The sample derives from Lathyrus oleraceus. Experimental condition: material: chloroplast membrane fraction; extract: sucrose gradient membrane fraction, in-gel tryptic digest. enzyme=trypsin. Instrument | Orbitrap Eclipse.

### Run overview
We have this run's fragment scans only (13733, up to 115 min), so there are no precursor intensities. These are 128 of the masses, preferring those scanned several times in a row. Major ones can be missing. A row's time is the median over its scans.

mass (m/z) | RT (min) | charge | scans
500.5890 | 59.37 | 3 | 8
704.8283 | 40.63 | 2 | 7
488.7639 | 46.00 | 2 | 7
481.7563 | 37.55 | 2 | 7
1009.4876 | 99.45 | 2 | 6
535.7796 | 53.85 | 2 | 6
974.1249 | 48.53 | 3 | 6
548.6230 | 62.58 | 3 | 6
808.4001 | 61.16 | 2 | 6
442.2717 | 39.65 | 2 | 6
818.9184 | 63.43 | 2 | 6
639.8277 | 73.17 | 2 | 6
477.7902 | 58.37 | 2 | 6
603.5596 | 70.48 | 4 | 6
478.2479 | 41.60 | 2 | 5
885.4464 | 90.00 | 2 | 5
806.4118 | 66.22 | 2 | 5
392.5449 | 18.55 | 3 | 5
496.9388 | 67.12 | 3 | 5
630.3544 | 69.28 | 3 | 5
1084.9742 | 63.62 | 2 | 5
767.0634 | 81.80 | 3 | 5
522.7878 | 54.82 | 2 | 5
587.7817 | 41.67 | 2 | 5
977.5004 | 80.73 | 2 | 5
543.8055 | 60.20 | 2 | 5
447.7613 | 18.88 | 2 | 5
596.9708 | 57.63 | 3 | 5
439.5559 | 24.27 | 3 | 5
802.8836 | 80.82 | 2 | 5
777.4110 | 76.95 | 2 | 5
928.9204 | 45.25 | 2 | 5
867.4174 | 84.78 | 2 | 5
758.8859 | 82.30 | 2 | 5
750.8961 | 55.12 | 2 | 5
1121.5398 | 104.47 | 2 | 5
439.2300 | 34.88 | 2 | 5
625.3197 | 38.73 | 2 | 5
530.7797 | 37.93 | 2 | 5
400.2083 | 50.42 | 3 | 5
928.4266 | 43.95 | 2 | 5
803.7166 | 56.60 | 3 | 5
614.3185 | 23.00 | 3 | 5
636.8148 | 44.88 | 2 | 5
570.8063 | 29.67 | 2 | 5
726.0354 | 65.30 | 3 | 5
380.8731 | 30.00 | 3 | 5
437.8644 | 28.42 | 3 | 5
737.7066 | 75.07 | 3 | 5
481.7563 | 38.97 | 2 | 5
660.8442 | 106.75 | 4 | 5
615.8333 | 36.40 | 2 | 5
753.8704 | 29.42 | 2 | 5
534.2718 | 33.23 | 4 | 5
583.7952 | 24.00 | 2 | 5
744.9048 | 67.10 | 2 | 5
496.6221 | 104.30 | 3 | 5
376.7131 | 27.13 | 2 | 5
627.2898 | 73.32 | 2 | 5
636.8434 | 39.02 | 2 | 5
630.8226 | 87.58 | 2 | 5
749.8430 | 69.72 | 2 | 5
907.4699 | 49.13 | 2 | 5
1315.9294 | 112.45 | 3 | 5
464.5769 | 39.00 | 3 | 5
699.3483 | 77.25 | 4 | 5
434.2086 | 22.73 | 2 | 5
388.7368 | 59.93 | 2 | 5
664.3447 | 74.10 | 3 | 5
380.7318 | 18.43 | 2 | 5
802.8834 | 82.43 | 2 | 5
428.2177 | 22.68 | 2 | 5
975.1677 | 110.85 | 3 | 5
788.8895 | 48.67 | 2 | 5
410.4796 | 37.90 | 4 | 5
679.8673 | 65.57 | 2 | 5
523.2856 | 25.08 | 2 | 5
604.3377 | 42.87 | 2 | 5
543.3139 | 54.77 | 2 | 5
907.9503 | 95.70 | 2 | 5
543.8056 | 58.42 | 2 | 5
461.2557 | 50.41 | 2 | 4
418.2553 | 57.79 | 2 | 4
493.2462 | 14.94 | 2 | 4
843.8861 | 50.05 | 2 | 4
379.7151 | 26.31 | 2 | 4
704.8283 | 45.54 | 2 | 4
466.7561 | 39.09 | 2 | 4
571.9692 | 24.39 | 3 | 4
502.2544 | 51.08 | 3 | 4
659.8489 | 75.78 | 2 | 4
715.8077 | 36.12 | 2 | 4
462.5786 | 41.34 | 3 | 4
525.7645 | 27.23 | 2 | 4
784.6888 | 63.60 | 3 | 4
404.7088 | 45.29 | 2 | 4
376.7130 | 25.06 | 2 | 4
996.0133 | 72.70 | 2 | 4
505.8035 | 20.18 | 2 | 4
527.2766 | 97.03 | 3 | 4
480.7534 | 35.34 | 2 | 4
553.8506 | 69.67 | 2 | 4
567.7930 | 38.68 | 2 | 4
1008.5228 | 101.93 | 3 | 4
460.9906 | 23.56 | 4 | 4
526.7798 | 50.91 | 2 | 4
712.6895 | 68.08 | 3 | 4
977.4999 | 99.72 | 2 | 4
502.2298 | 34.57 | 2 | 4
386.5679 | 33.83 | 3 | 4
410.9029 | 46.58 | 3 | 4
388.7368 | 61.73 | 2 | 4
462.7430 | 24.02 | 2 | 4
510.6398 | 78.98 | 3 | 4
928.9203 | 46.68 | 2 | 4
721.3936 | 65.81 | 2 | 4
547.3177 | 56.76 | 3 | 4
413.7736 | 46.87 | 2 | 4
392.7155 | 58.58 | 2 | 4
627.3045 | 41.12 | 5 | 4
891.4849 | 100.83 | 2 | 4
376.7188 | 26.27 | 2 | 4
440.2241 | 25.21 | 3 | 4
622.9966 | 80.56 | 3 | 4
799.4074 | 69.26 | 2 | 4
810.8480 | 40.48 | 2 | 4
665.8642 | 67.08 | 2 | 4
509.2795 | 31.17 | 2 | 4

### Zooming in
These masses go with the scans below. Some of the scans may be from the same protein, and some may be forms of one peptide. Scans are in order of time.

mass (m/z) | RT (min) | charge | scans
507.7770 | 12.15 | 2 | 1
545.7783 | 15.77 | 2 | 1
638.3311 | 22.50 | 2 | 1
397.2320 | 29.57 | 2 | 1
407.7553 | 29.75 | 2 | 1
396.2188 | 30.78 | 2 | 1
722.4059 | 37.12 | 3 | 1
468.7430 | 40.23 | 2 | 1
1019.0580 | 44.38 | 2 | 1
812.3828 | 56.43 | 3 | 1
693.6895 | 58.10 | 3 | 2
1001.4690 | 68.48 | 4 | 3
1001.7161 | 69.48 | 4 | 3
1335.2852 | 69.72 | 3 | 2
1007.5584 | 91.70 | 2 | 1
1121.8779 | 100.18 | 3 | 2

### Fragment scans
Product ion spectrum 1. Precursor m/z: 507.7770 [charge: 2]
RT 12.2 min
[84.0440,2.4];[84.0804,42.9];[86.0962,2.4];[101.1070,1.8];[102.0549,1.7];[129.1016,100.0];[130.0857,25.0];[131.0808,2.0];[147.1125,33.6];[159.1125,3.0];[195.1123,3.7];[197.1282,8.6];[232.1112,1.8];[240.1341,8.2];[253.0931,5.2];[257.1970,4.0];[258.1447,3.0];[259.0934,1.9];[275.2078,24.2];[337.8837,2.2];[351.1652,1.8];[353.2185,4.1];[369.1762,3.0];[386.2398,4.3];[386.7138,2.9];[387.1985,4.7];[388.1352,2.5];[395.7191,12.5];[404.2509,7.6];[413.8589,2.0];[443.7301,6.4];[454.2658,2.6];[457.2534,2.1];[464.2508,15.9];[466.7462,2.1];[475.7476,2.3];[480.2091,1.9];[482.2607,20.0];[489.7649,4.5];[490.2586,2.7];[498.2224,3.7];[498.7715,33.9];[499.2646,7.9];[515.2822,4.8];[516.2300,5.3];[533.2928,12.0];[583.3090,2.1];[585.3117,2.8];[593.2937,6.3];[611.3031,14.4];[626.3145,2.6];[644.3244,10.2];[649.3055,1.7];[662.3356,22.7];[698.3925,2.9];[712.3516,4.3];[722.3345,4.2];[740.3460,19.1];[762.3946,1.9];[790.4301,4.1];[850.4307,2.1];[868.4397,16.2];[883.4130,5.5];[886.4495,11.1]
Leading candidate: [-17.0265]-QLKEEEKK
Certainty: 99%
Close rivals: none
Protein: Inner membrane protein PPF-1, chloroplastic (PPF-1, Q9FY06)
Fragment ions:
m/z 84.0440: a1
m/z 84.0804: imm K-NH3
m/z 86.0962: imm L/I
m/z 101.1070: imm K
m/z 102.0549: imm E
m/z 129.1016: y1-H2O
m/z 130.0857: y1-NH3
m/z 147.1125: y1
m/z 197.1282: a2
m/z 257.1970: y2-H2O
m/z 258.1447: y4-H2O 2+
m/z 259.0934: int(EE)
m/z 275.2078: y2
m/z 353.2185: b3
m/z 386.2398: y3-H2O
m/z 386.7138: y6-H2O 2+
m/z 388.1352: int(EEE)
m/z 395.7191: y6 2+
m/z 404.2509: y3
m/z 454.2658: a4
m/z 464.2508: b4-H2O
m/z 482.2607: b4
m/z 498.7715: parent-H2O 2+
m/z 499.2646: parent-NH3 2+
m/z 515.2822: y4-H2O
m/z 516.2300: int(KEEE)
m/z 533.2928: y4
m/z 583.3090: a5
m/z 593.2937: b5-H2O
m/z 611.3031: b5
m/z 644.3244: y5-H2O
m/z 662.3356: y5
m/z 712.3516: a6
m/z 722.3345: b6-H2O
m/z 740.3460: b6
m/z 790.4301: y6
m/z 850.4307: b7-H2O
m/z 868.4397: b7

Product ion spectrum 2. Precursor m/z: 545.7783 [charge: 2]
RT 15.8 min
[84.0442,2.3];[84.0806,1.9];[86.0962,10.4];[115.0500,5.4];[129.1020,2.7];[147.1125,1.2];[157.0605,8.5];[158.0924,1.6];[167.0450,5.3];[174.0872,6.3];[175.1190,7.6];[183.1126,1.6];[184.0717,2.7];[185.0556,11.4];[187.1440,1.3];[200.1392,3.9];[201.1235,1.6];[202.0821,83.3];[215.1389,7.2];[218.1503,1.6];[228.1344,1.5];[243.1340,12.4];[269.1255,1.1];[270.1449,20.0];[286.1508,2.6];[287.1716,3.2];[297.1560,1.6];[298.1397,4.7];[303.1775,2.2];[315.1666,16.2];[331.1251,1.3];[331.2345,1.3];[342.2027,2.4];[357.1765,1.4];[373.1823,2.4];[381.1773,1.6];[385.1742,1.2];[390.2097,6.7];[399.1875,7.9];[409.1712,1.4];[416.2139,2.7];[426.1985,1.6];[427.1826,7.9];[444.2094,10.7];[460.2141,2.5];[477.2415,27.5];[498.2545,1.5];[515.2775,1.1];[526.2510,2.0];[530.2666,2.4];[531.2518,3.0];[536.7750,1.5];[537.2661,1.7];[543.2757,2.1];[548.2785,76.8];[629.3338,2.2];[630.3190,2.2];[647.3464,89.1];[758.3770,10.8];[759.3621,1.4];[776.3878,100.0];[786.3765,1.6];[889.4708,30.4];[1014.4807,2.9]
Leading candidate: SNIEVASSQR
Certainty: 99%
Close rivals: none
Protein: Plastid-lipid-associated protein 11 (KIW84_034906, A0A9D4Y424)
Fragment ions:
m/z 84.0442: imm E-H2O
m/z 86.0962: imm L/I
m/z 158.0924: y1-NH3
m/z 174.0872: a2
m/z 175.1190: y1
m/z 184.0717: b2-H2O
m/z 185.0556: b2-NH3
m/z 200.1392: int(NI-CO)
m/z 202.0821: b2
m/z 215.1389: int(IE-CO)
m/z 228.1344: int(NI)
m/z 243.1340: int(IE)
m/z 286.1508: y2-NH3
m/z 287.1716: a3
m/z 297.1560: b3-H2O
m/z 298.1397: b3-NH3
m/z 303.1775: y2
m/z 315.1666: b3
m/z 342.2027: int(IEV)
m/z 357.1765: int(NIE)
m/z 373.1823: y3-NH3
m/z 390.2097: y3
m/z 416.2139: a4
m/z 426.1985: b4-H2O
m/z 427.1826: b4-NH3
m/z 444.2094: b4
m/z 460.2141: y4-NH3
m/z 477.2415: y4
m/z 526.2510: b5-NH3
m/z 530.2666: y5-H2O
m/z 531.2518: y5-NH3
m/z 536.7750: parent-H2O 2+
m/z 537.2661: parent-NH3 2+
m/z 543.2757: b5
m/z 548.2785: y5
m/z 629.3338: y6-H2O
m/z 630.3190: y6-NH3
m/z 647.3464: y6
m/z 758.3770: y7-H2O
m/z 759.3621: y7-NH3
m/z 776.3878: y7
m/z 889.4708: y8

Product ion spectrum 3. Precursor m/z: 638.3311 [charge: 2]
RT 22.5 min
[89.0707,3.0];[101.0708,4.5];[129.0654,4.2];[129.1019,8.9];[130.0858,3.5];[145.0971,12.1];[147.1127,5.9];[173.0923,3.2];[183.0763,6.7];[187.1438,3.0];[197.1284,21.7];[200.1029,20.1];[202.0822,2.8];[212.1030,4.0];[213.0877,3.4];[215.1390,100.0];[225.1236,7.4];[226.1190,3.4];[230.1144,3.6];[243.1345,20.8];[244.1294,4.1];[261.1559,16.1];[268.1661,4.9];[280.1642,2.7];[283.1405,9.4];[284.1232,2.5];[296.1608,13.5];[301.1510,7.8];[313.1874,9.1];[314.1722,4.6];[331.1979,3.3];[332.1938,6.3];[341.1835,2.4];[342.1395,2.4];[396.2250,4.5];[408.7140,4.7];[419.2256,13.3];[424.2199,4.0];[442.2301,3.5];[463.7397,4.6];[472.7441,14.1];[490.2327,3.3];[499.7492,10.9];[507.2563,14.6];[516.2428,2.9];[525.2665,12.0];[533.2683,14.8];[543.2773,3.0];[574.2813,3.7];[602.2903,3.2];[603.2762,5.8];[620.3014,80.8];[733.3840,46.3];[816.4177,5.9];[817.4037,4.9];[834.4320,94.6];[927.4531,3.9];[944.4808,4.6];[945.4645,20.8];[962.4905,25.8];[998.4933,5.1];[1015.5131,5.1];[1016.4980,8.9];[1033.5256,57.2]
Leading candidate: EIAQTISNSANK
Certainty: 99%
Close rivals: none
Protein: Prohibitin (KIW84_073807, A0A9D4VPM9)
Fragment ions:
m/z 101.0708: imm Q
m/z 129.1019: y1-H2O
m/z 130.0858: y1-NH3
m/z 147.1127: y1
m/z 200.1029: int(AQ)
m/z 202.0822: int(SN)
m/z 212.1030: int(QT-H2O)
m/z 215.1390: a2
m/z 225.1236: b2-H2O
m/z 230.1144: int(QT)
m/z 243.1345: b2
m/z 244.1294: y2-NH3
m/z 261.1559: y2
m/z 283.1405: int(AQT-H2O)
m/z 296.1608: b3-H2O
m/z 301.1510: int(AQT)
m/z 313.1874: int(IAQ)
m/z 314.1722: b3
m/z 332.1938: y3
m/z 408.7140: y8-H2O 2+
m/z 419.2256: y4
m/z 424.2199: b4-H2O
m/z 442.2301: b4
m/z 472.7441: y9-H2O 2+
m/z 516.2428: y5-NH3
m/z 525.2665: b5-H2O
m/z 533.2683: y5
m/z 543.2773: b5
m/z 602.2903: y6-H2O
m/z 603.2762: y6-NH3
m/z 620.3014: y6
m/z 733.3840: y7
m/z 816.4177: y8-H2O
m/z 817.4037: y8-NH3
m/z 834.4320: y8
m/z 945.4645: y9-NH3
m/z 962.4905: y9
m/z 1015.5131: b10
m/z 1016.4980: y10-NH3
m/z 1033.5256: y10

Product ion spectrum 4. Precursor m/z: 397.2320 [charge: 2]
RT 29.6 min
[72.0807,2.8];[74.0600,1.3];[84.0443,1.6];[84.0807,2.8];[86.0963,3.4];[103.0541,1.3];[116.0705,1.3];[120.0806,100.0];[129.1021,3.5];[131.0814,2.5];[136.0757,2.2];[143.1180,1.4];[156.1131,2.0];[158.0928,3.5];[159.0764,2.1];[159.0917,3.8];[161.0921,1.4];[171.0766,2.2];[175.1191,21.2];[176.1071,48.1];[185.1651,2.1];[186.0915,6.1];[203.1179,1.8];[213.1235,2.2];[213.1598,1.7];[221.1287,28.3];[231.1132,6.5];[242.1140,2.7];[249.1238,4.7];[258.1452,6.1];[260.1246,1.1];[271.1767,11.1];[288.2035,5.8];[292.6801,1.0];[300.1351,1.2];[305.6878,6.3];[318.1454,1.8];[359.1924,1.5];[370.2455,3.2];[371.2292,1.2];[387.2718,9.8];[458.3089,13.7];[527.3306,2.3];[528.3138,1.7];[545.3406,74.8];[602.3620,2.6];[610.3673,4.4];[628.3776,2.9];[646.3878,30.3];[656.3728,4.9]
Leading candidate: FTSAVLR
Certainty: 99%
Close rivals: none
Protein: Plastid-lipid-associated protein 11 (KIW84_034906, A0A9D4Y424)
Fragment ions:
m/z 72.0807: imm V
m/z 74.0600: imm T
m/z 86.0963: imm L/I
m/z 120.0806: imm F
m/z 131.0814: int(SA-CO)
m/z 158.0928: y1-NH3
m/z 159.0764: int(SA)
m/z 175.1191: y1
m/z 185.1651: int(VL-CO)
m/z 213.1598: int(VL)
m/z 221.1287: a2
m/z 231.1132: b2-H2O
m/z 242.1140: int(TSA-H2O)
m/z 249.1238: b2
m/z 258.1452: int(SAV)
m/z 260.1246: int(TSA)
m/z 271.1767: y2-NH3
m/z 288.2035: y2
m/z 318.1454: b3-H2O
m/z 359.1924: int(TSAV)
m/z 370.2455: y3-NH3
m/z 371.2292: int(SAVL)
m/z 387.2718: y3
m/z 458.3089: y4
m/z 527.3306: y5-H2O
m/z 528.3138: y5-NH3
m/z 545.3406: y5
m/z 628.3776: y6-H2O
m/z 646.3878: y6

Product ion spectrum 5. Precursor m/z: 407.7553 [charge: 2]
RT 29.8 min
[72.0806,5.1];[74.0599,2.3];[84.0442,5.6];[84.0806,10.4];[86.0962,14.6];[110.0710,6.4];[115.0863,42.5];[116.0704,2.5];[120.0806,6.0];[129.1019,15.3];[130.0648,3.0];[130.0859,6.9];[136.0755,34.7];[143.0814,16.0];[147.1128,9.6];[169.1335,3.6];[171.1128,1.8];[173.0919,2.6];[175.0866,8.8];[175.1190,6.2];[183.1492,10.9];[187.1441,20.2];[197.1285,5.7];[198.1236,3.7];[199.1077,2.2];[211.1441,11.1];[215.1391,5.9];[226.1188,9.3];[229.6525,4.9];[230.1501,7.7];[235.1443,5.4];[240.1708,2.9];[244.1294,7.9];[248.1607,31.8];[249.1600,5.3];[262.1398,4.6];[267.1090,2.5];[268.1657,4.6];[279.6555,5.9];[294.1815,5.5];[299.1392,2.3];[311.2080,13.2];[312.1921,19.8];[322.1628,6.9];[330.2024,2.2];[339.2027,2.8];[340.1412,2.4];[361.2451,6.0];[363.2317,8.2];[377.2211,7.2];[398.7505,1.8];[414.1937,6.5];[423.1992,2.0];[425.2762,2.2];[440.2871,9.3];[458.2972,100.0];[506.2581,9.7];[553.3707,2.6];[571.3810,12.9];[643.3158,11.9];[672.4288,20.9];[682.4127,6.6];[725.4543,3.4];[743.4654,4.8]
Leading candidate: AATLPLTK
Certainty: 99%
Close rivals: none
Protein: Inner membrane protein PPF-1, chloroplastic (PPF-1, Q9FY06)
Fragment ions:
m/z 74.0599: imm T
m/z 84.0806: imm K-NH3
m/z 86.0962: imm L/I
m/z 115.0863: a2
m/z 129.1019: y1-H2O
m/z 130.0859: y1-NH3
m/z 143.0814: b2
m/z 147.1128: y1
m/z 173.0919: int(AT)
m/z 183.1492: int(LP-CO)
m/z 187.1441: int(TL-CO)
m/z 197.1285: int(TL-H2O)
m/z 211.1441: int(LP)
m/z 215.1391: int(TL)
m/z 226.1188: b3-H2O
m/z 229.6525: y4 2+
m/z 230.1501: y2-H2O
m/z 244.1294: b3
m/z 248.1607: y2
m/z 294.1815: int(TLP-H2O)
m/z 312.1921: int(TLP)
m/z 339.2027: b4-H2O
m/z 361.2451: y3
m/z 363.2317: y7-H2O 2+
m/z 398.7505: parent-H2O 2+
m/z 425.2762: int(TLPL)
m/z 440.2871: y4-H2O
m/z 458.2972: y4
m/z 553.3707: y5-H2O
m/z 571.3810: y5
m/z 672.4288: y6
m/z 725.4543: y7-H2O
m/z 743.4654: y7

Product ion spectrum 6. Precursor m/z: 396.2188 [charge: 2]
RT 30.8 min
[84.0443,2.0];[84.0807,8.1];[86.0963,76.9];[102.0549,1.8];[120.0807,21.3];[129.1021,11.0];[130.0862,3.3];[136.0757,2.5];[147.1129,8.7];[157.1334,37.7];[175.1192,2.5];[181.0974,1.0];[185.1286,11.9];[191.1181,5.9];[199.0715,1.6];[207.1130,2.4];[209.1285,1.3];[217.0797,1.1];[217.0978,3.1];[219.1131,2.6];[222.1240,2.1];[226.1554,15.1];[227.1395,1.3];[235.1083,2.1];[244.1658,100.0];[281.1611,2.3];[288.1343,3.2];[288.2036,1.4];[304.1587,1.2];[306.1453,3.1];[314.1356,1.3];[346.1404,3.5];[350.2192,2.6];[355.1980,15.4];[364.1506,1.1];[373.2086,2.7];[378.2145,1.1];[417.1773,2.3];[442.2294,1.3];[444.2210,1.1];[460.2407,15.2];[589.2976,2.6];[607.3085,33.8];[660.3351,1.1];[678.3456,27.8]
Leading candidate: LAFSEPK
Certainty: 99%
Close rivals: none
Protein: Uroporphyrinogen decarboxylase (KIW84_053866, A0A9D4WWA2)
Fragment ions:
m/z 84.0443: imm E-H2O
m/z 84.0807: imm K-NH3
m/z 86.0963: imm L/I
m/z 102.0549: imm E
m/z 120.0807: imm F
m/z 129.1021: y1-H2O
m/z 130.0862: y1-NH3
m/z 147.1129: y1
m/z 157.1334: a2
m/z 185.1286: b2
m/z 191.1181: int(AF-CO)
m/z 207.1130: int(FS-CO)
m/z 217.0978: int(FS-H2O)
m/z 219.1131: int(AF)
m/z 226.1554: y2-H2O
m/z 227.1395: y2-NH3
m/z 235.1083: int(FS)
m/z 244.1658: y2
m/z 288.1343: int(AFS-H2O)
m/z 304.1587: y5 2+
m/z 306.1453: int(AFS)
m/z 314.1356: int(SEP)
m/z 346.1404: int(FSE-H2O)
m/z 355.1980: y3-H2O
m/z 364.1506: int(FSE)
m/z 373.2086: y3
m/z 442.2294: y4-H2O
m/z 460.2407: y4
m/z 589.2976: y5-H2O
m/z 607.3085: y5
m/z 660.3351: y6-H2O
m/z 678.3456: y6

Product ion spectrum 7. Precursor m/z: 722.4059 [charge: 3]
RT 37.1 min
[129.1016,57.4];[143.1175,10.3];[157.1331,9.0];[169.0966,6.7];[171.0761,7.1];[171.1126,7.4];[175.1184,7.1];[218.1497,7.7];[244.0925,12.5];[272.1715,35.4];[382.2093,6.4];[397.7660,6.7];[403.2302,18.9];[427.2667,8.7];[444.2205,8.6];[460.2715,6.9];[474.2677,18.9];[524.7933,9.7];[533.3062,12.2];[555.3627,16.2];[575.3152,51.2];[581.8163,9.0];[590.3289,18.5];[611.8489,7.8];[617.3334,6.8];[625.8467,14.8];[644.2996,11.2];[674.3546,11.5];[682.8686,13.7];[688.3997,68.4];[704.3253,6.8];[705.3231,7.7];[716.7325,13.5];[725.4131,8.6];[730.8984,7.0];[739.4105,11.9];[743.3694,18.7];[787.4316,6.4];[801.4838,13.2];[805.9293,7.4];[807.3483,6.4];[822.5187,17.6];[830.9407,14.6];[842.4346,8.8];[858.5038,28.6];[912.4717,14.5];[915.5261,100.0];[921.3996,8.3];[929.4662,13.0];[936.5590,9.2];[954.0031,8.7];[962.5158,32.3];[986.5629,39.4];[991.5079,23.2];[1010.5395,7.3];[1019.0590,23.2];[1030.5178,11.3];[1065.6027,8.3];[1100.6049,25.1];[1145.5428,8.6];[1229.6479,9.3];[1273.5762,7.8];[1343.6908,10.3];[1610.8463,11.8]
Leading candidate: KLGGAKPAVNENAGGIITAGQAK
Certainty: 99%
Close rivals: none
Protein: Inner membrane protein PPF-1, chloroplastic (PPF-1, Q9FY06)
Fragment ions:
m/z 129.1016: y1-H2O
m/z 143.1175: int(LG-CO)
m/z 169.0966: int(PA)
m/z 171.1126: int(LG)
m/z 218.1497: y2
m/z 244.0925: int(NE)
m/z 382.2093: int(PAVN)
m/z 403.2302: y4
m/z 427.2667: b5
m/z 460.2715: b10-NH3 2+
m/z 474.2677: y5
m/z 524.7933: b11-NH3 2+
m/z 533.3062: b11 2+
m/z 555.3627: b6
m/z 575.3152: y6
m/z 581.8163: b12-NH3 2+
m/z 590.3289: b12 2+
m/z 617.3334: b13-NH3 2+
m/z 625.8467: b13 2+
m/z 674.3546: b15-NH3 2+
m/z 682.8686: b15 2+
m/z 688.3997: y7
m/z 716.7325: parent-NH3 3+
m/z 730.8984: b16-NH3 2+
m/z 739.4105: b16 2+
m/z 787.4316: b17-NH3 2+
m/z 801.4838: y8
m/z 805.9293: y17 2+
m/z 822.5187: b9
m/z 858.5038: y9
m/z 915.5261: y10
m/z 936.5590: b10
m/z 954.0031: y21-NH3 2+
m/z 962.5158: y21 2+
m/z 986.5629: y11
m/z 1010.5395: y22-NH3 2+
m/z 1019.0590: y22 2+
m/z 1065.6027: b11
m/z 1100.6049: y12
m/z 1229.6479: y13
m/z 1343.6908: y14
m/z 1610.8463: y17

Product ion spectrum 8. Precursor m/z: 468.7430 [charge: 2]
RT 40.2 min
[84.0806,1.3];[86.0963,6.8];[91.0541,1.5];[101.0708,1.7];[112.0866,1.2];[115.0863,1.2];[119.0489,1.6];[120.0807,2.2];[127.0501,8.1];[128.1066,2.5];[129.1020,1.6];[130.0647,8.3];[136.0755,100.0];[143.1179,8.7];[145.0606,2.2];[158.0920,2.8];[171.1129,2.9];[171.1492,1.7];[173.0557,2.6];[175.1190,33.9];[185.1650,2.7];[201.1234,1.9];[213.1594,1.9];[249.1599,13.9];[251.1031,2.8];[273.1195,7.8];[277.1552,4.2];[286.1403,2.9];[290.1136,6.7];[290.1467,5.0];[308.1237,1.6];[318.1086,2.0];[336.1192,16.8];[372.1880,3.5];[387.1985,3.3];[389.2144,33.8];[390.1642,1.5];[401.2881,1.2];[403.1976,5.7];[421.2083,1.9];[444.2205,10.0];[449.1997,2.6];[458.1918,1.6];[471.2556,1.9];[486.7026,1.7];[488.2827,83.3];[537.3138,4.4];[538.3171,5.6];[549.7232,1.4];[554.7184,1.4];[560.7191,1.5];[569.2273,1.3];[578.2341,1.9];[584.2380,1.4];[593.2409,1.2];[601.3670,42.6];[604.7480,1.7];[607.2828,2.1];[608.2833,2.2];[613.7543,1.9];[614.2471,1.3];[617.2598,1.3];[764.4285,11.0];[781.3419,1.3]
Leading candidate: GDYLVVDR
Certainty: 99%
Close rivals: none
Protein: Plastid-lipid-associated protein 11 (KIW84_034906, A0A9D4Y424)
Fragment ions:
m/z 86.0963: imm L/I
m/z 112.0866: imm R-NH3
m/z 136.0755: imm Y
m/z 145.0606: a2
m/z 158.0920: y1-NH3
m/z 173.0557: b2
m/z 175.1190: y1
m/z 185.1650: int(LV-CO)
m/z 213.1594: int(LV)
m/z 249.1599: int(YL-CO)
m/z 273.1195: y2-NH3
m/z 277.1552: int(YL)
m/z 290.1467: y2
m/z 308.1237: a3
m/z 318.1086: b3-H2O
m/z 336.1192: b3
m/z 372.1880: y3-NH3
m/z 389.2144: y3
m/z 421.2083: a4
m/z 449.1997: b4
m/z 471.2556: y4-NH3
m/z 488.2827: y4
m/z 601.3670: y5
m/z 764.4285: y6

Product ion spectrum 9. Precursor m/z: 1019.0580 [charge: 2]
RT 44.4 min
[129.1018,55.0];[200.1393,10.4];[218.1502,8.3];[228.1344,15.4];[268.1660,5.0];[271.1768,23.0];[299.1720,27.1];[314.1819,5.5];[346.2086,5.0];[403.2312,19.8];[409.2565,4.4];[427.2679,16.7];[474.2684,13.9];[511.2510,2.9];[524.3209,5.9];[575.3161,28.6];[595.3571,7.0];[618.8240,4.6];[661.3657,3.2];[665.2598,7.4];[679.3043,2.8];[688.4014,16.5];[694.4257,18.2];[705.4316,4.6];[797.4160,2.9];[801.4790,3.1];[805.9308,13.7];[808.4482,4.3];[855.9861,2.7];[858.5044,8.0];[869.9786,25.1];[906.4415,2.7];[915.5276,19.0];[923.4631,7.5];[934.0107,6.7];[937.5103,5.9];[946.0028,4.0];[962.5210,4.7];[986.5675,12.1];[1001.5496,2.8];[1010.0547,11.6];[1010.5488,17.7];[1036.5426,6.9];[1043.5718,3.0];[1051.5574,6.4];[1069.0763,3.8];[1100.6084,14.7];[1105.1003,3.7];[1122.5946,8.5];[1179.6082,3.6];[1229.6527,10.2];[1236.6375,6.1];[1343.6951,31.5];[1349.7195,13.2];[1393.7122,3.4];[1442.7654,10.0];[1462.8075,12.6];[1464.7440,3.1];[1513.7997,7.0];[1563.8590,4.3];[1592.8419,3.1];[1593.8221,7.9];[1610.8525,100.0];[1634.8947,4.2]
Relative to scan 7, this peptide measures about 128.09 Da lighter. The peaks in common include scan 7's y10, y11, y12, y13, y14, y17, y17 2+ and y21 2+. Moved by the same mass, divided by the ion's charge: scan 7's b5 to 299.1720 (b4 here), b6 to 427.2679 (b5 here), b9 to 694.4257 (b8 here), b11 to 937.5103 (b10 here), b15 2+ to 618.8240 (b14 2+ here).
Leading candidate: LGGAKPAVNENAGGIITAGQAK
Certainty: 99%
Close rivals: none
Protein: Inner membrane protein PPF-1, chloroplastic (PPF-1, Q9FY06)
Fragment ions:
m/z 129.1018: y1-H2O
m/z 200.1393: a3
m/z 218.1502: y2
m/z 228.1344: b3
m/z 268.1660: int(PAV)
m/z 271.1768: a4
m/z 299.1720: b4
m/z 314.1819: int(GGAK)
m/z 346.2086: y3
m/z 403.2312: y4
m/z 409.2565: b5-H2O
m/z 427.2679: b5
m/z 474.2684: y5
m/z 511.2510: int(PAVNE)
m/z 524.3209: b6
m/z 575.3161: y6
m/z 595.3571: b7
m/z 618.8240: b14 2+
m/z 688.4014: y7
m/z 694.4257: b8
m/z 797.4160: y17-NH3 2+
m/z 801.4790: y8
m/z 805.9308: y17 2+
m/z 858.5044: y9
m/z 869.9786: y18 2+
m/z 915.5276: y10
m/z 934.0107: y20 2+
m/z 937.5103: b10
m/z 946.0028: b21 2+
m/z 962.5210: y21 2+
m/z 986.5675: y11
m/z 1010.0547: parent-H2O 2+
m/z 1010.5488: parent-NH3 2+
m/z 1051.5574: b11
m/z 1100.6084: y12
m/z 1122.5946: b12
m/z 1179.6082: b13
m/z 1229.6527: y13
m/z 1236.6375: b14
m/z 1343.6951: y14
m/z 1349.7195: b15
m/z 1442.7654: y15
m/z 1462.8075: b16
m/z 1513.7997: y16
m/z 1563.8590: b17
m/z 1592.8419: y17-H2O
m/z 1593.8221: y17-NH3
m/z 1610.8525: y17
m/z 1634.8947: b18

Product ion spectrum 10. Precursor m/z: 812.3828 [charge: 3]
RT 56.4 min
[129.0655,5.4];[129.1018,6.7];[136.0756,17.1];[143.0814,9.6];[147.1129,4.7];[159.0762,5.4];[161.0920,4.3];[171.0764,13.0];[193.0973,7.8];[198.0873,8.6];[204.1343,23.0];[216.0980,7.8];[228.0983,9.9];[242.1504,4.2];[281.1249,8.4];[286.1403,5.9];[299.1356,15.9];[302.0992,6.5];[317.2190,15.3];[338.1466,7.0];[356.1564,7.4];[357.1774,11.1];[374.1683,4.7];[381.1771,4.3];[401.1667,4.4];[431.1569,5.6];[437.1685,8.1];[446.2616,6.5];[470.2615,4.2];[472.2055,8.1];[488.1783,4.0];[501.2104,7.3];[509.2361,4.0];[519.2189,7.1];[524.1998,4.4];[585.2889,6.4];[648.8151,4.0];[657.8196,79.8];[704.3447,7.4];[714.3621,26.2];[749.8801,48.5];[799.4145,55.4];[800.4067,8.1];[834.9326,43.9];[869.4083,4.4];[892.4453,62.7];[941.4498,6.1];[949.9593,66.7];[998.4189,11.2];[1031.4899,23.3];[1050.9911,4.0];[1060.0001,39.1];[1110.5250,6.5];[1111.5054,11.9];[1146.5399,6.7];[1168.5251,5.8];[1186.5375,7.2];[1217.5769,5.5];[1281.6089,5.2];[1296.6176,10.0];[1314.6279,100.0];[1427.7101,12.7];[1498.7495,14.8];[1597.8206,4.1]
Leading candidate: no confident match

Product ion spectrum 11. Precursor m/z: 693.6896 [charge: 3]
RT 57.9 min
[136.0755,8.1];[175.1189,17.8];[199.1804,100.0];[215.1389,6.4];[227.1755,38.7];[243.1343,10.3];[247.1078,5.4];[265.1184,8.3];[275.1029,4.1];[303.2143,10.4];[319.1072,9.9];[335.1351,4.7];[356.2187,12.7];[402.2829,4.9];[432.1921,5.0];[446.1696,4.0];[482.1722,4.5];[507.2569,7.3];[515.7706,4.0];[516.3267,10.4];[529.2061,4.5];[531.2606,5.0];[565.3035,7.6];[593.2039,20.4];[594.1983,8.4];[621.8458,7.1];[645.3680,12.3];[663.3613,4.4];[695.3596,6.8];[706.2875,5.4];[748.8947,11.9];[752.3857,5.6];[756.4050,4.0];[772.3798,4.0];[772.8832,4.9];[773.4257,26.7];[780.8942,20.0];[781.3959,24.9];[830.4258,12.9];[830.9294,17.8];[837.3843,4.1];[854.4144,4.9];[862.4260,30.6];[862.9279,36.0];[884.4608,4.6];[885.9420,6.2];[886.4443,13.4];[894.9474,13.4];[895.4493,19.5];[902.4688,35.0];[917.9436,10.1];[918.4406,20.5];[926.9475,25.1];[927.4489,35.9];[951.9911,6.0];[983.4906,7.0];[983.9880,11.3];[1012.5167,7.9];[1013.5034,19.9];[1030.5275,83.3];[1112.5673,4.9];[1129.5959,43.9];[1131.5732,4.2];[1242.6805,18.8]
Leading candidate: LLEYGNM[+15.9949]LVQEQENVKR
Certainty: 99%
Close rivals: none
Protein: Ribulose bisphosphate carboxylase/oxygenase activase, chloroplastic (KIW84_053606, A0A9D5AH20)
Fragment ions:
m/z 136.0755: imm Y
m/z 175.1189: y1
m/z 199.1804: a2
m/z 215.1389: int(LE-CO)
m/z 227.1755: b2
m/z 243.1343: int(LE)
m/z 303.2143: y2
m/z 319.1072: int(GNM[+15.9949])
m/z 335.1351: int(YGN)
m/z 356.2187: b3
m/z 402.2829: y3
m/z 432.1921: int(GNM[+15.9949]L)
m/z 482.1722: int(YGNM[+15.9949])
m/z 507.2569: y8-NH3 2+
m/z 515.7706: y8 2+
m/z 516.3267: y4
m/z 565.3035: y9 2+
m/z 621.8458: y10 2+
m/z 645.3680: y5
m/z 663.3613: y11-CH4SO 2+
m/z 695.3596: y11 2+
m/z 748.8947: y13-CH4SO 2+
m/z 752.3857: y12 2+
m/z 756.4050: y6-NH3
m/z 772.3798: y13-NH3 2+
m/z 772.8832: y13-NH3 2+ isotope
m/z 773.4257: y6
m/z 780.8942: y13 2+
m/z 781.3959: y13 2+ isotope
m/z 830.4258: y14-CH4SO 2+
m/z 830.9294: y14-CH4SO 2+ isotope
m/z 837.3843: b7
m/z 862.4260: y14 2+
m/z 862.9279: y14 2+ isotope
m/z 884.4608: y7-H2O
m/z 894.9474: y15-CH4SO 2+
m/z 895.4493: y15-CH4SO 2+ isotope
m/z 902.4688: y7
m/z 917.9436: y15-H2O 2+
m/z 918.4406: y15-NH3 2+
m/z 926.9475: y15 2+
m/z 927.4489: y15 2+ isotope
m/z 983.4906: y16 2+
m/z 983.9880: y16 2+ isotope
m/z 1012.5167: y8-H2O
m/z 1013.5034: y8-NH3
m/z 1030.5275: y8
m/z 1112.5673: y9-NH3
m/z 1129.5959: y9
m/z 1242.6805: y10

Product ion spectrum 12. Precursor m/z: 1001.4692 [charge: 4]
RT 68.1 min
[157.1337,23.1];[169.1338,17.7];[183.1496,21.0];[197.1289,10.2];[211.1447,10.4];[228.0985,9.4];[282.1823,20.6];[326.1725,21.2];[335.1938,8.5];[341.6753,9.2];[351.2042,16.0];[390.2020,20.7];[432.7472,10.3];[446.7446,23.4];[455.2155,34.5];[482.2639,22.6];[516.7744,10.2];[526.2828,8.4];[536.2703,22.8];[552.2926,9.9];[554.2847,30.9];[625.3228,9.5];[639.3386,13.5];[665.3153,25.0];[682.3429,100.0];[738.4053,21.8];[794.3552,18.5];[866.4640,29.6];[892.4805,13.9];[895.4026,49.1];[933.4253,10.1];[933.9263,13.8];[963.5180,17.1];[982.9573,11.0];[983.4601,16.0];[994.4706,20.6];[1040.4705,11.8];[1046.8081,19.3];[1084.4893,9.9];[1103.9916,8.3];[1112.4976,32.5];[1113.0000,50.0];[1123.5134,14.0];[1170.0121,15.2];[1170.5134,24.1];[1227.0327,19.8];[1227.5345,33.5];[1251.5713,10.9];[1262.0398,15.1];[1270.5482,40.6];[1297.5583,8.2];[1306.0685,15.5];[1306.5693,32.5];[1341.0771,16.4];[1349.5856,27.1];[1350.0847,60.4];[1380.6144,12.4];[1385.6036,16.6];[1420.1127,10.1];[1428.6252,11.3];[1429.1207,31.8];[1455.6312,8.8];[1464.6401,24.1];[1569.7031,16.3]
Leading candidate: ALPVEEVQPLASASASNDGSDVENNKEQEVTEESNTSK
Certainty: 99%
Close rivals: none
Protein: Inner membrane protein PPF-1, chloroplastic (PPF-1, Q9FY06)
Fragment ions:
m/z 157.1337: a2
m/z 169.1338: int(PV-CO)
m/z 183.1496: int(LP-CO)
m/z 197.1289: int(PV)
m/z 211.1447: int(LP)
m/z 282.1823: b3
m/z 326.1725: int(PVE)
m/z 335.1938: y3
m/z 455.2155: int(PVEE)
m/z 536.2703: y5
m/z 554.2847: int(PVEEV)
m/z 639.3386: b6
m/z 665.3153: y6
m/z 682.3429: int(PVEEVQ)
m/z 738.4053: b7
m/z 794.3552: y7
m/z 866.4640: b8
m/z 895.4026: y8
m/z 933.4253: y16 2+
m/z 933.9263: y16 2+ isotope
m/z 963.5180: b9
m/z 982.9573: y17 2+
m/z 983.4601: y17 2+ isotope
m/z 994.4706: y9
m/z 1040.4705: y18 2+
m/z 1103.9916: y20-NH3 2+
m/z 1112.4976: y20 2+
m/z 1113.0000: y20 2+ isotope
m/z 1123.5134: y10
m/z 1170.0121: y21 2+
m/z 1170.5134: y21 2+ isotope
m/z 1227.0327: y22 2+
m/z 1227.5345: y22 2+ isotope
m/z 1251.5713: y11
m/z 1262.0398: y23-NH3 2+
m/z 1270.5482: y23 2+
m/z 1297.5583: y24-NH3 2+
m/z 1306.0685: y24 2+
m/z 1306.5693: y24 2+ isotope
m/z 1341.0771: y25-NH3 2+
m/z 1349.5856: y25 2+
m/z 1350.0847: y25 2+ isotope
m/z 1380.6144: y12
m/z 1420.1127: y27-NH3 2+
m/z 1428.6252: y27 2+
m/z 1429.1207: y27 2+ isotope
m/z 1455.6312: y28-NH3 2+

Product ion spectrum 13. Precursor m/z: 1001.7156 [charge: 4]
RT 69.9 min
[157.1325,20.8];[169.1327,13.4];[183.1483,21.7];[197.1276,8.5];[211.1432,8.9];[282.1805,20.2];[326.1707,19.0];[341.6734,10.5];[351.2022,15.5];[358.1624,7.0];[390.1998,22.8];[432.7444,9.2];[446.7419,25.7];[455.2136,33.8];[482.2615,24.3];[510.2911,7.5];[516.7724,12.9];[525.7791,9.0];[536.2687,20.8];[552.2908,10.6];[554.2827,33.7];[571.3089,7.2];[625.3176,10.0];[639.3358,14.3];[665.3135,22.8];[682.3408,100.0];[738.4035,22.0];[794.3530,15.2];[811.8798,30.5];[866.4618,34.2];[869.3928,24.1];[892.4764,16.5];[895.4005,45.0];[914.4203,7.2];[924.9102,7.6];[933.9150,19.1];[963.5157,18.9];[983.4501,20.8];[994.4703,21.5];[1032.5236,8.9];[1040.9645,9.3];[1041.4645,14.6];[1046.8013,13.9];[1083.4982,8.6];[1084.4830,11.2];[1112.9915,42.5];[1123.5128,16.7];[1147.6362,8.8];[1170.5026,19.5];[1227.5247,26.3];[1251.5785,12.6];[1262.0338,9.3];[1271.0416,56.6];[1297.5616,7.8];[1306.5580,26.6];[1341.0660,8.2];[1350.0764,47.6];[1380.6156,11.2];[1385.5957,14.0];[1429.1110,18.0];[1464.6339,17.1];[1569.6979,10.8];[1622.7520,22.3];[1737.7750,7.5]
Compared with scan 12, the neutral mass is about 0.99 Da heavier. Recurring here: that scan's y5, y6, y7, y8, y9, y10, y11 and y12. Shifted by that mass, divided by the ion's charge: that scan's y16 2+ to 933.9150, y17 2+ to 983.4501, y18 2+ to 1040.9645, y20 2+ to 1112.9915, y21 2+ to 1170.5026.
Leading candidate: ALPVEEVQPLASASASNDGSDVEN[+0.9840]NKEQEVTEESNTSK
Certainty: 90%
Close rivals: ALPVEEVQPLASASASNDGSDVENN[+0.9840]KEQEVTEESNTSK (confidence 5%)
Too few site-determining ions to place the modification firmly.
Protein: Inner membrane protein PPF-1, chloroplastic (PPF-1, Q9FY06)
Fragment ions, assuming the first:
m/z 157.1325: a2
m/z 169.1327: int(PV-CO)
m/z 183.1483: int(LP-CO)
m/z 197.1276: int(PV)
m/z 211.1432: int(LP)
m/z 282.1805: b3
m/z 326.1707: int(PVE)
m/z 358.1624: int(VEE)
m/z 455.2136: int(PVEE)
m/z 510.2911: b5
m/z 536.2687: y5
m/z 554.2827: int(PVEEV)
m/z 639.3358: b6
m/z 665.3135: y6
m/z 682.3408: int(PVEEVQ)
m/z 738.4035: b7
m/z 794.3530: y7
m/z 811.8798: y14 2+
m/z 866.4618: b8
m/z 869.3928: y15 2+
m/z 895.4005: y8
m/z 924.9102: y16-H2O 2+
m/z 933.9150: y16 2+
m/z 963.5157: b9
m/z 983.4501: y17 2+
m/z 994.4703: y9
m/z 1040.9645: y18 2+
m/z 1041.4645: y18 2+ isotope
m/z 1046.8013: y30 3+
m/z 1084.4830: y19 2+
m/z 1112.9915: y20 2+
m/z 1123.5128: y10
m/z 1147.6362: b11
m/z 1170.5026: y21 2+
m/z 1227.5247: y22 2+
m/z 1251.5785: y11
m/z 1262.0338: y23-H2O 2+
m/z 1271.0416: y23 2+
m/z 1297.5616: y24-H2O 2+
m/z 1306.5580: y24 2+
m/z 1341.0660: y25-H2O 2+
m/z 1350.0764: y25 2+
m/z 1380.6156: y12
m/z 1385.5957: y26 2+
m/z 1429.1110: y27 2+
m/z 1464.6339: y28 2+
m/z 1569.6979: y30 2+
m/z 1622.7520: y14
m/z 1737.7750: y15

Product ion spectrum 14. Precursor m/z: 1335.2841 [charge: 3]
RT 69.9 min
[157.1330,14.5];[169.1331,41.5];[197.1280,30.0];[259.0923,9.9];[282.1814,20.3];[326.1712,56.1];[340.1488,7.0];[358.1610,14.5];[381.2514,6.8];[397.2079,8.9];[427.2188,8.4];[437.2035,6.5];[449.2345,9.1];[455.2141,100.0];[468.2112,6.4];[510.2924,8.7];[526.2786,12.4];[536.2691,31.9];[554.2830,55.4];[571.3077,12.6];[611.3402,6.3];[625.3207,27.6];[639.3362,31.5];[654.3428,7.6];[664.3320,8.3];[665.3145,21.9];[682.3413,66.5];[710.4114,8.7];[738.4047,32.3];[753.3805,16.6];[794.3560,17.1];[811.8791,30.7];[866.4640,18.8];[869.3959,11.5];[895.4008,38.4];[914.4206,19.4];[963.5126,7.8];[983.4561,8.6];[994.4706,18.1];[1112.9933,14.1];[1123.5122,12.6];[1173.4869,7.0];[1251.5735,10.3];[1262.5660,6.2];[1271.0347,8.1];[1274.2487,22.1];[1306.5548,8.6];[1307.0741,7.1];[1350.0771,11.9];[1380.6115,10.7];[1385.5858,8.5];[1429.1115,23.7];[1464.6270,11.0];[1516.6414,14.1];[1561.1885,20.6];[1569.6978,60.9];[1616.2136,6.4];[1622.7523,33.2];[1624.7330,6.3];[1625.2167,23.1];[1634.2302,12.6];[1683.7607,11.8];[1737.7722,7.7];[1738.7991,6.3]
Same neutral mass as scan 13, at another charge and at about the same time. The peaks in common include scan 13's y20 2+, y23 2+, y24 2+, y25 2+, y26 2+, y27 2+, y28 2+ and y30 2+.
Leading candidate: ALPVEEVQPLASASASNDGSDVEN[+0.9840]NKEQEVTEESNTSK
Certainty: 98%
Close rivals: none
Protein: Inner membrane protein PPF-1, chloroplastic (PPF-1, Q9FY06)
Fragment ions:
m/z 157.1330: a2
m/z 169.1331: int(PV-CO)
m/z 197.1280: int(PV)
m/z 259.0923: int(EE)
m/z 282.1814: b3
m/z 326.1712: int(PVE)
m/z 340.1488: int(VEE-H2O)
m/z 358.1610: int(VEE)
m/z 381.2514: b4
m/z 449.2345: y4
m/z 455.2141: int(PVEE)
m/z 510.2924: b5
m/z 536.2691: y5
m/z 554.2830: int(PVEEV)
m/z 611.3402: a6
m/z 639.3362: b6
m/z 665.3145: y6
m/z 682.3413: int(PVEEVQ)
m/z 710.4114: a7
m/z 738.4047: b7
m/z 794.3560: y7
m/z 811.8791: y14 2+
m/z 866.4640: b8
m/z 869.3959: y15 2+
m/z 895.4008: y8
m/z 963.5126: b9
m/z 983.4561: y17 2+
m/z 994.4706: y9
m/z 1112.9933: y20 2+
m/z 1123.5122: y10
m/z 1251.5735: y11
m/z 1271.0347: y23 2+
m/z 1306.5548: y24 2+
m/z 1350.0771: y25 2+
m/z 1380.6115: y12
m/z 1385.5858: y26 2+
m/z 1429.1115: y27 2+
m/z 1464.6270: y28 2+
m/z 1561.1885: y30-NH3 2+
m/z 1569.6978: y30 2+
m/z 1622.7523: y14
m/z 1624.7330: y31-H2O 2+
m/z 1625.2167: y31-NH3 2+
m/z 1737.7722: y15

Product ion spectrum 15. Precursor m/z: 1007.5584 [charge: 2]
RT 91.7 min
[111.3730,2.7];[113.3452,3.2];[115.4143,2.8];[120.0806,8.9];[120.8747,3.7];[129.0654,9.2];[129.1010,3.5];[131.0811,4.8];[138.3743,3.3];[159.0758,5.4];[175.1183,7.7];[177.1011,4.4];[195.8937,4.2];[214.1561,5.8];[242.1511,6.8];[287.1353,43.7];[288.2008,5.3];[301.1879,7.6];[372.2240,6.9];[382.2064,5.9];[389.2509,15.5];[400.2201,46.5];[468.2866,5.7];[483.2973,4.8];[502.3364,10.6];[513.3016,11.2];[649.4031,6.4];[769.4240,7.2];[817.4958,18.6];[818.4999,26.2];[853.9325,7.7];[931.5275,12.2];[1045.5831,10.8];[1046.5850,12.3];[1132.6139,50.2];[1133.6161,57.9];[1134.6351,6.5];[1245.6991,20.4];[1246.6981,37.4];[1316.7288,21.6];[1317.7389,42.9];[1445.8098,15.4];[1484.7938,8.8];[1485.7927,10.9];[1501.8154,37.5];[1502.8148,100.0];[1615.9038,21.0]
Leading candidate: SAQLIGQAISNNPAFITLR
Certainty: 99%
Close rivals: none
Protein: Prohibitin (KIW84_073807, A0A9D4VPM9)
Fragment ions:
m/z 120.0806: imm F
m/z 131.0811: a2
m/z 159.0758: b2
m/z 175.1183: y1
m/z 214.1561: int(QL-CO)
m/z 242.1511: int(QL)
m/z 287.1353: b3
m/z 288.2008: y2
m/z 372.2240: y3-NH3
m/z 382.2064: b4-H2O
m/z 389.2509: y3
m/z 400.2201: b4
m/z 502.3364: y4
m/z 513.3016: b5
m/z 649.4031: y5
m/z 769.4240: b8
m/z 817.4958: y7
m/z 931.5275: y8
m/z 1045.5831: y9
m/z 1046.5850: y9 isotope
m/z 1132.6139: y10
m/z 1133.6161: y10 isotope
m/z 1245.6991: y11
m/z 1316.7288: y12
m/z 1484.7938: y14-NH3
m/z 1485.7927: y14-NH3 isotope
m/z 1501.8154: y14

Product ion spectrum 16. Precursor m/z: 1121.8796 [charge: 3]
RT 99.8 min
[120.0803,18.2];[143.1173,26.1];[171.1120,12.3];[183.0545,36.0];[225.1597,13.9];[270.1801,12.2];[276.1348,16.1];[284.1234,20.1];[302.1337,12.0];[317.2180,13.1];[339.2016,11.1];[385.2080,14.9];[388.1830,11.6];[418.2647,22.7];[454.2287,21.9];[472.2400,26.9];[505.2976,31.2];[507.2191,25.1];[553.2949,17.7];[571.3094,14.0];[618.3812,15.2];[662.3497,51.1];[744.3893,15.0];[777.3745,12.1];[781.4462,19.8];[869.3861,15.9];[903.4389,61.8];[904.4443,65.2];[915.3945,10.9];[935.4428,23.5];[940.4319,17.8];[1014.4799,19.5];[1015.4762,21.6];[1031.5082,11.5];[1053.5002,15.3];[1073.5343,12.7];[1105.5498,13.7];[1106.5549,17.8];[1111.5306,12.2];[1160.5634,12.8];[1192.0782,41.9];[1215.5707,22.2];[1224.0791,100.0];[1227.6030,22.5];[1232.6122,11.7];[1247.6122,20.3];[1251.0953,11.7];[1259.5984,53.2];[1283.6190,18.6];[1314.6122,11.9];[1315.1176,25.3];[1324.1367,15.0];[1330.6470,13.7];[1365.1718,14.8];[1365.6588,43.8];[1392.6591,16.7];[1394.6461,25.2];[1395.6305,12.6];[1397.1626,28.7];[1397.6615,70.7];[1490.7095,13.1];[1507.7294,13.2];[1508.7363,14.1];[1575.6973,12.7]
Leading candidate: GLVDSVFQAPQNAGTHYAIM[+15.9949]SSYEYLSTGLK
Certainty: 99%
Close rivals: none
Protein: Ribulose bisphosphate carboxylase/oxygenase activase, chloroplastic (KIW84_053606, A0A9D5AH20)
Fragment ions:
m/z 120.0803: imm F
m/z 143.1173: a2
m/z 171.1120: b2
m/z 270.1801: b3
m/z 276.1348: int(FQ)
m/z 284.1234: int(VDS-H2O)
m/z 302.1337: int(VDS)
m/z 317.2180: y3
m/z 385.2080: b4
m/z 418.2647: y4
m/z 454.2287: b5-H2O
m/z 472.2400: b5
m/z 505.2976: y5
m/z 553.2949: b6-H2O
m/z 571.3094: b6
m/z 618.3812: y6
m/z 781.4462: y7
m/z 1111.5306: y20 2+
m/z 1192.0782: y22-CH4SO 2+
m/z 1215.5707: y22-NH3 2+
m/z 1224.0791: y22 2+
m/z 1227.6030: y23-CH4SO 2+
m/z 1247.6122: y11
m/z 1251.0953: y23-NH3 2+
m/z 1259.5984: y23 2+
m/z 1314.6122: y24-H2O 2+
m/z 1315.1176: y24-NH3 2+
m/z 1330.6470: y12-CH4SO
m/z 1394.6461: y12
m/z 1397.1626: y25 2+
m/z 1397.6615: y25 2+ isotope
m/z 1490.7095: y13-NH3
m/z 1507.7294: y13
m/z 1508.7363: y13 isotope

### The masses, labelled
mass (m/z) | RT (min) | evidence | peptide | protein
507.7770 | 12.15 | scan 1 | [-17.0265]-QLKEEEKK | PPF-1
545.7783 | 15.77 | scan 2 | SNIEVASSQR | Plastid-lipid-associated protein 11 (A0A9D4Y424)
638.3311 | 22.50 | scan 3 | EIAQTISNSANK | Prohibitin (A0A9D4VPM9)
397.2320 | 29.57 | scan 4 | FTSAVLR | Plastid-lipid-associated protein 11 (A0A9D4Y424)
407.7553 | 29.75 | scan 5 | AATLPLTK | PPF-1
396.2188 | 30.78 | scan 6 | LAFSEPK | Uroporphyrinogen decarboxylase (A0A9D4WWA2)
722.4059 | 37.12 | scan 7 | KLGGAKPAVNENAGGIITAGQAK | PPF-1
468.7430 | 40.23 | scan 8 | GDYLVVDR | Plastid-lipid-associated protein 11 (A0A9D4Y424)
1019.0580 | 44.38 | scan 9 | LGGAKPAVNENAGGIITAGQAK | PPF-1
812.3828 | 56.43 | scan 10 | unlabelled | -
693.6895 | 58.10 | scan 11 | LLEYGNM[+15.9949]LVQEQENVKR | Ribulose bisphosphate carboxylase/oxygenase activase, chloroplastic (A0A9D5AH20)
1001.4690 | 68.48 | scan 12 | ALPVEEVQPLASASASNDGSDVENNKEQEVTEESNTSK | PPF-1
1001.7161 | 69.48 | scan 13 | ALPVEEVQPLASASASNDGSDVEN[+0.9840]NKEQEVTEESNTSK (site uncertain) | PPF-1
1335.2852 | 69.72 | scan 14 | ALPVEEVQPLASASASNDGSDVEN[+0.9840]NKEQEVTEESNTSK | PPF-1
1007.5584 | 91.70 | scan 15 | SAQLIGQAISNNPAFITLR | Prohibitin (A0A9D4VPM9)
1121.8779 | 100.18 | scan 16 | GLVDSVFQAPQNAGTHYAIM[+15.9949]SSYEYLSTGLK | Ribulose bisphosphate carboxylase/oxygenase activase, chloroplastic (A0A9D5AH20)

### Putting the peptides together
- Scans 1, 5, 7, 9, 12, 13 and 14: 5 peptides of Inner membrane protein PPF-1, chloroplastic (PPF-1, Q9FY06). These scans cover residues 131-138, 332-354, 369-376 and 382-419 of its 442 residues.
- Scans 2, 4 and 8: 3 peptides of Plastid-lipid-associated protein 11 (KIW84_034906, A0A9D4Y424). These scans cover residues 152-161, 166-172 and 205-212 of its 219 residues.
- Scans 3 and 15: 2 peptides of Prohibitin (KIW84_073807, A0A9D4VPM9). These scans cover residues 230-248 and 255-266 of its 289 residues.
- Scans 11 and 16: 2 peptides of Ribulose bisphosphate carboxylase/oxygenase activase, chloroplastic (KIW84_053606, A0A9D5AH20). These scans cover residues 182-212 and 485-501 of its 527 residues.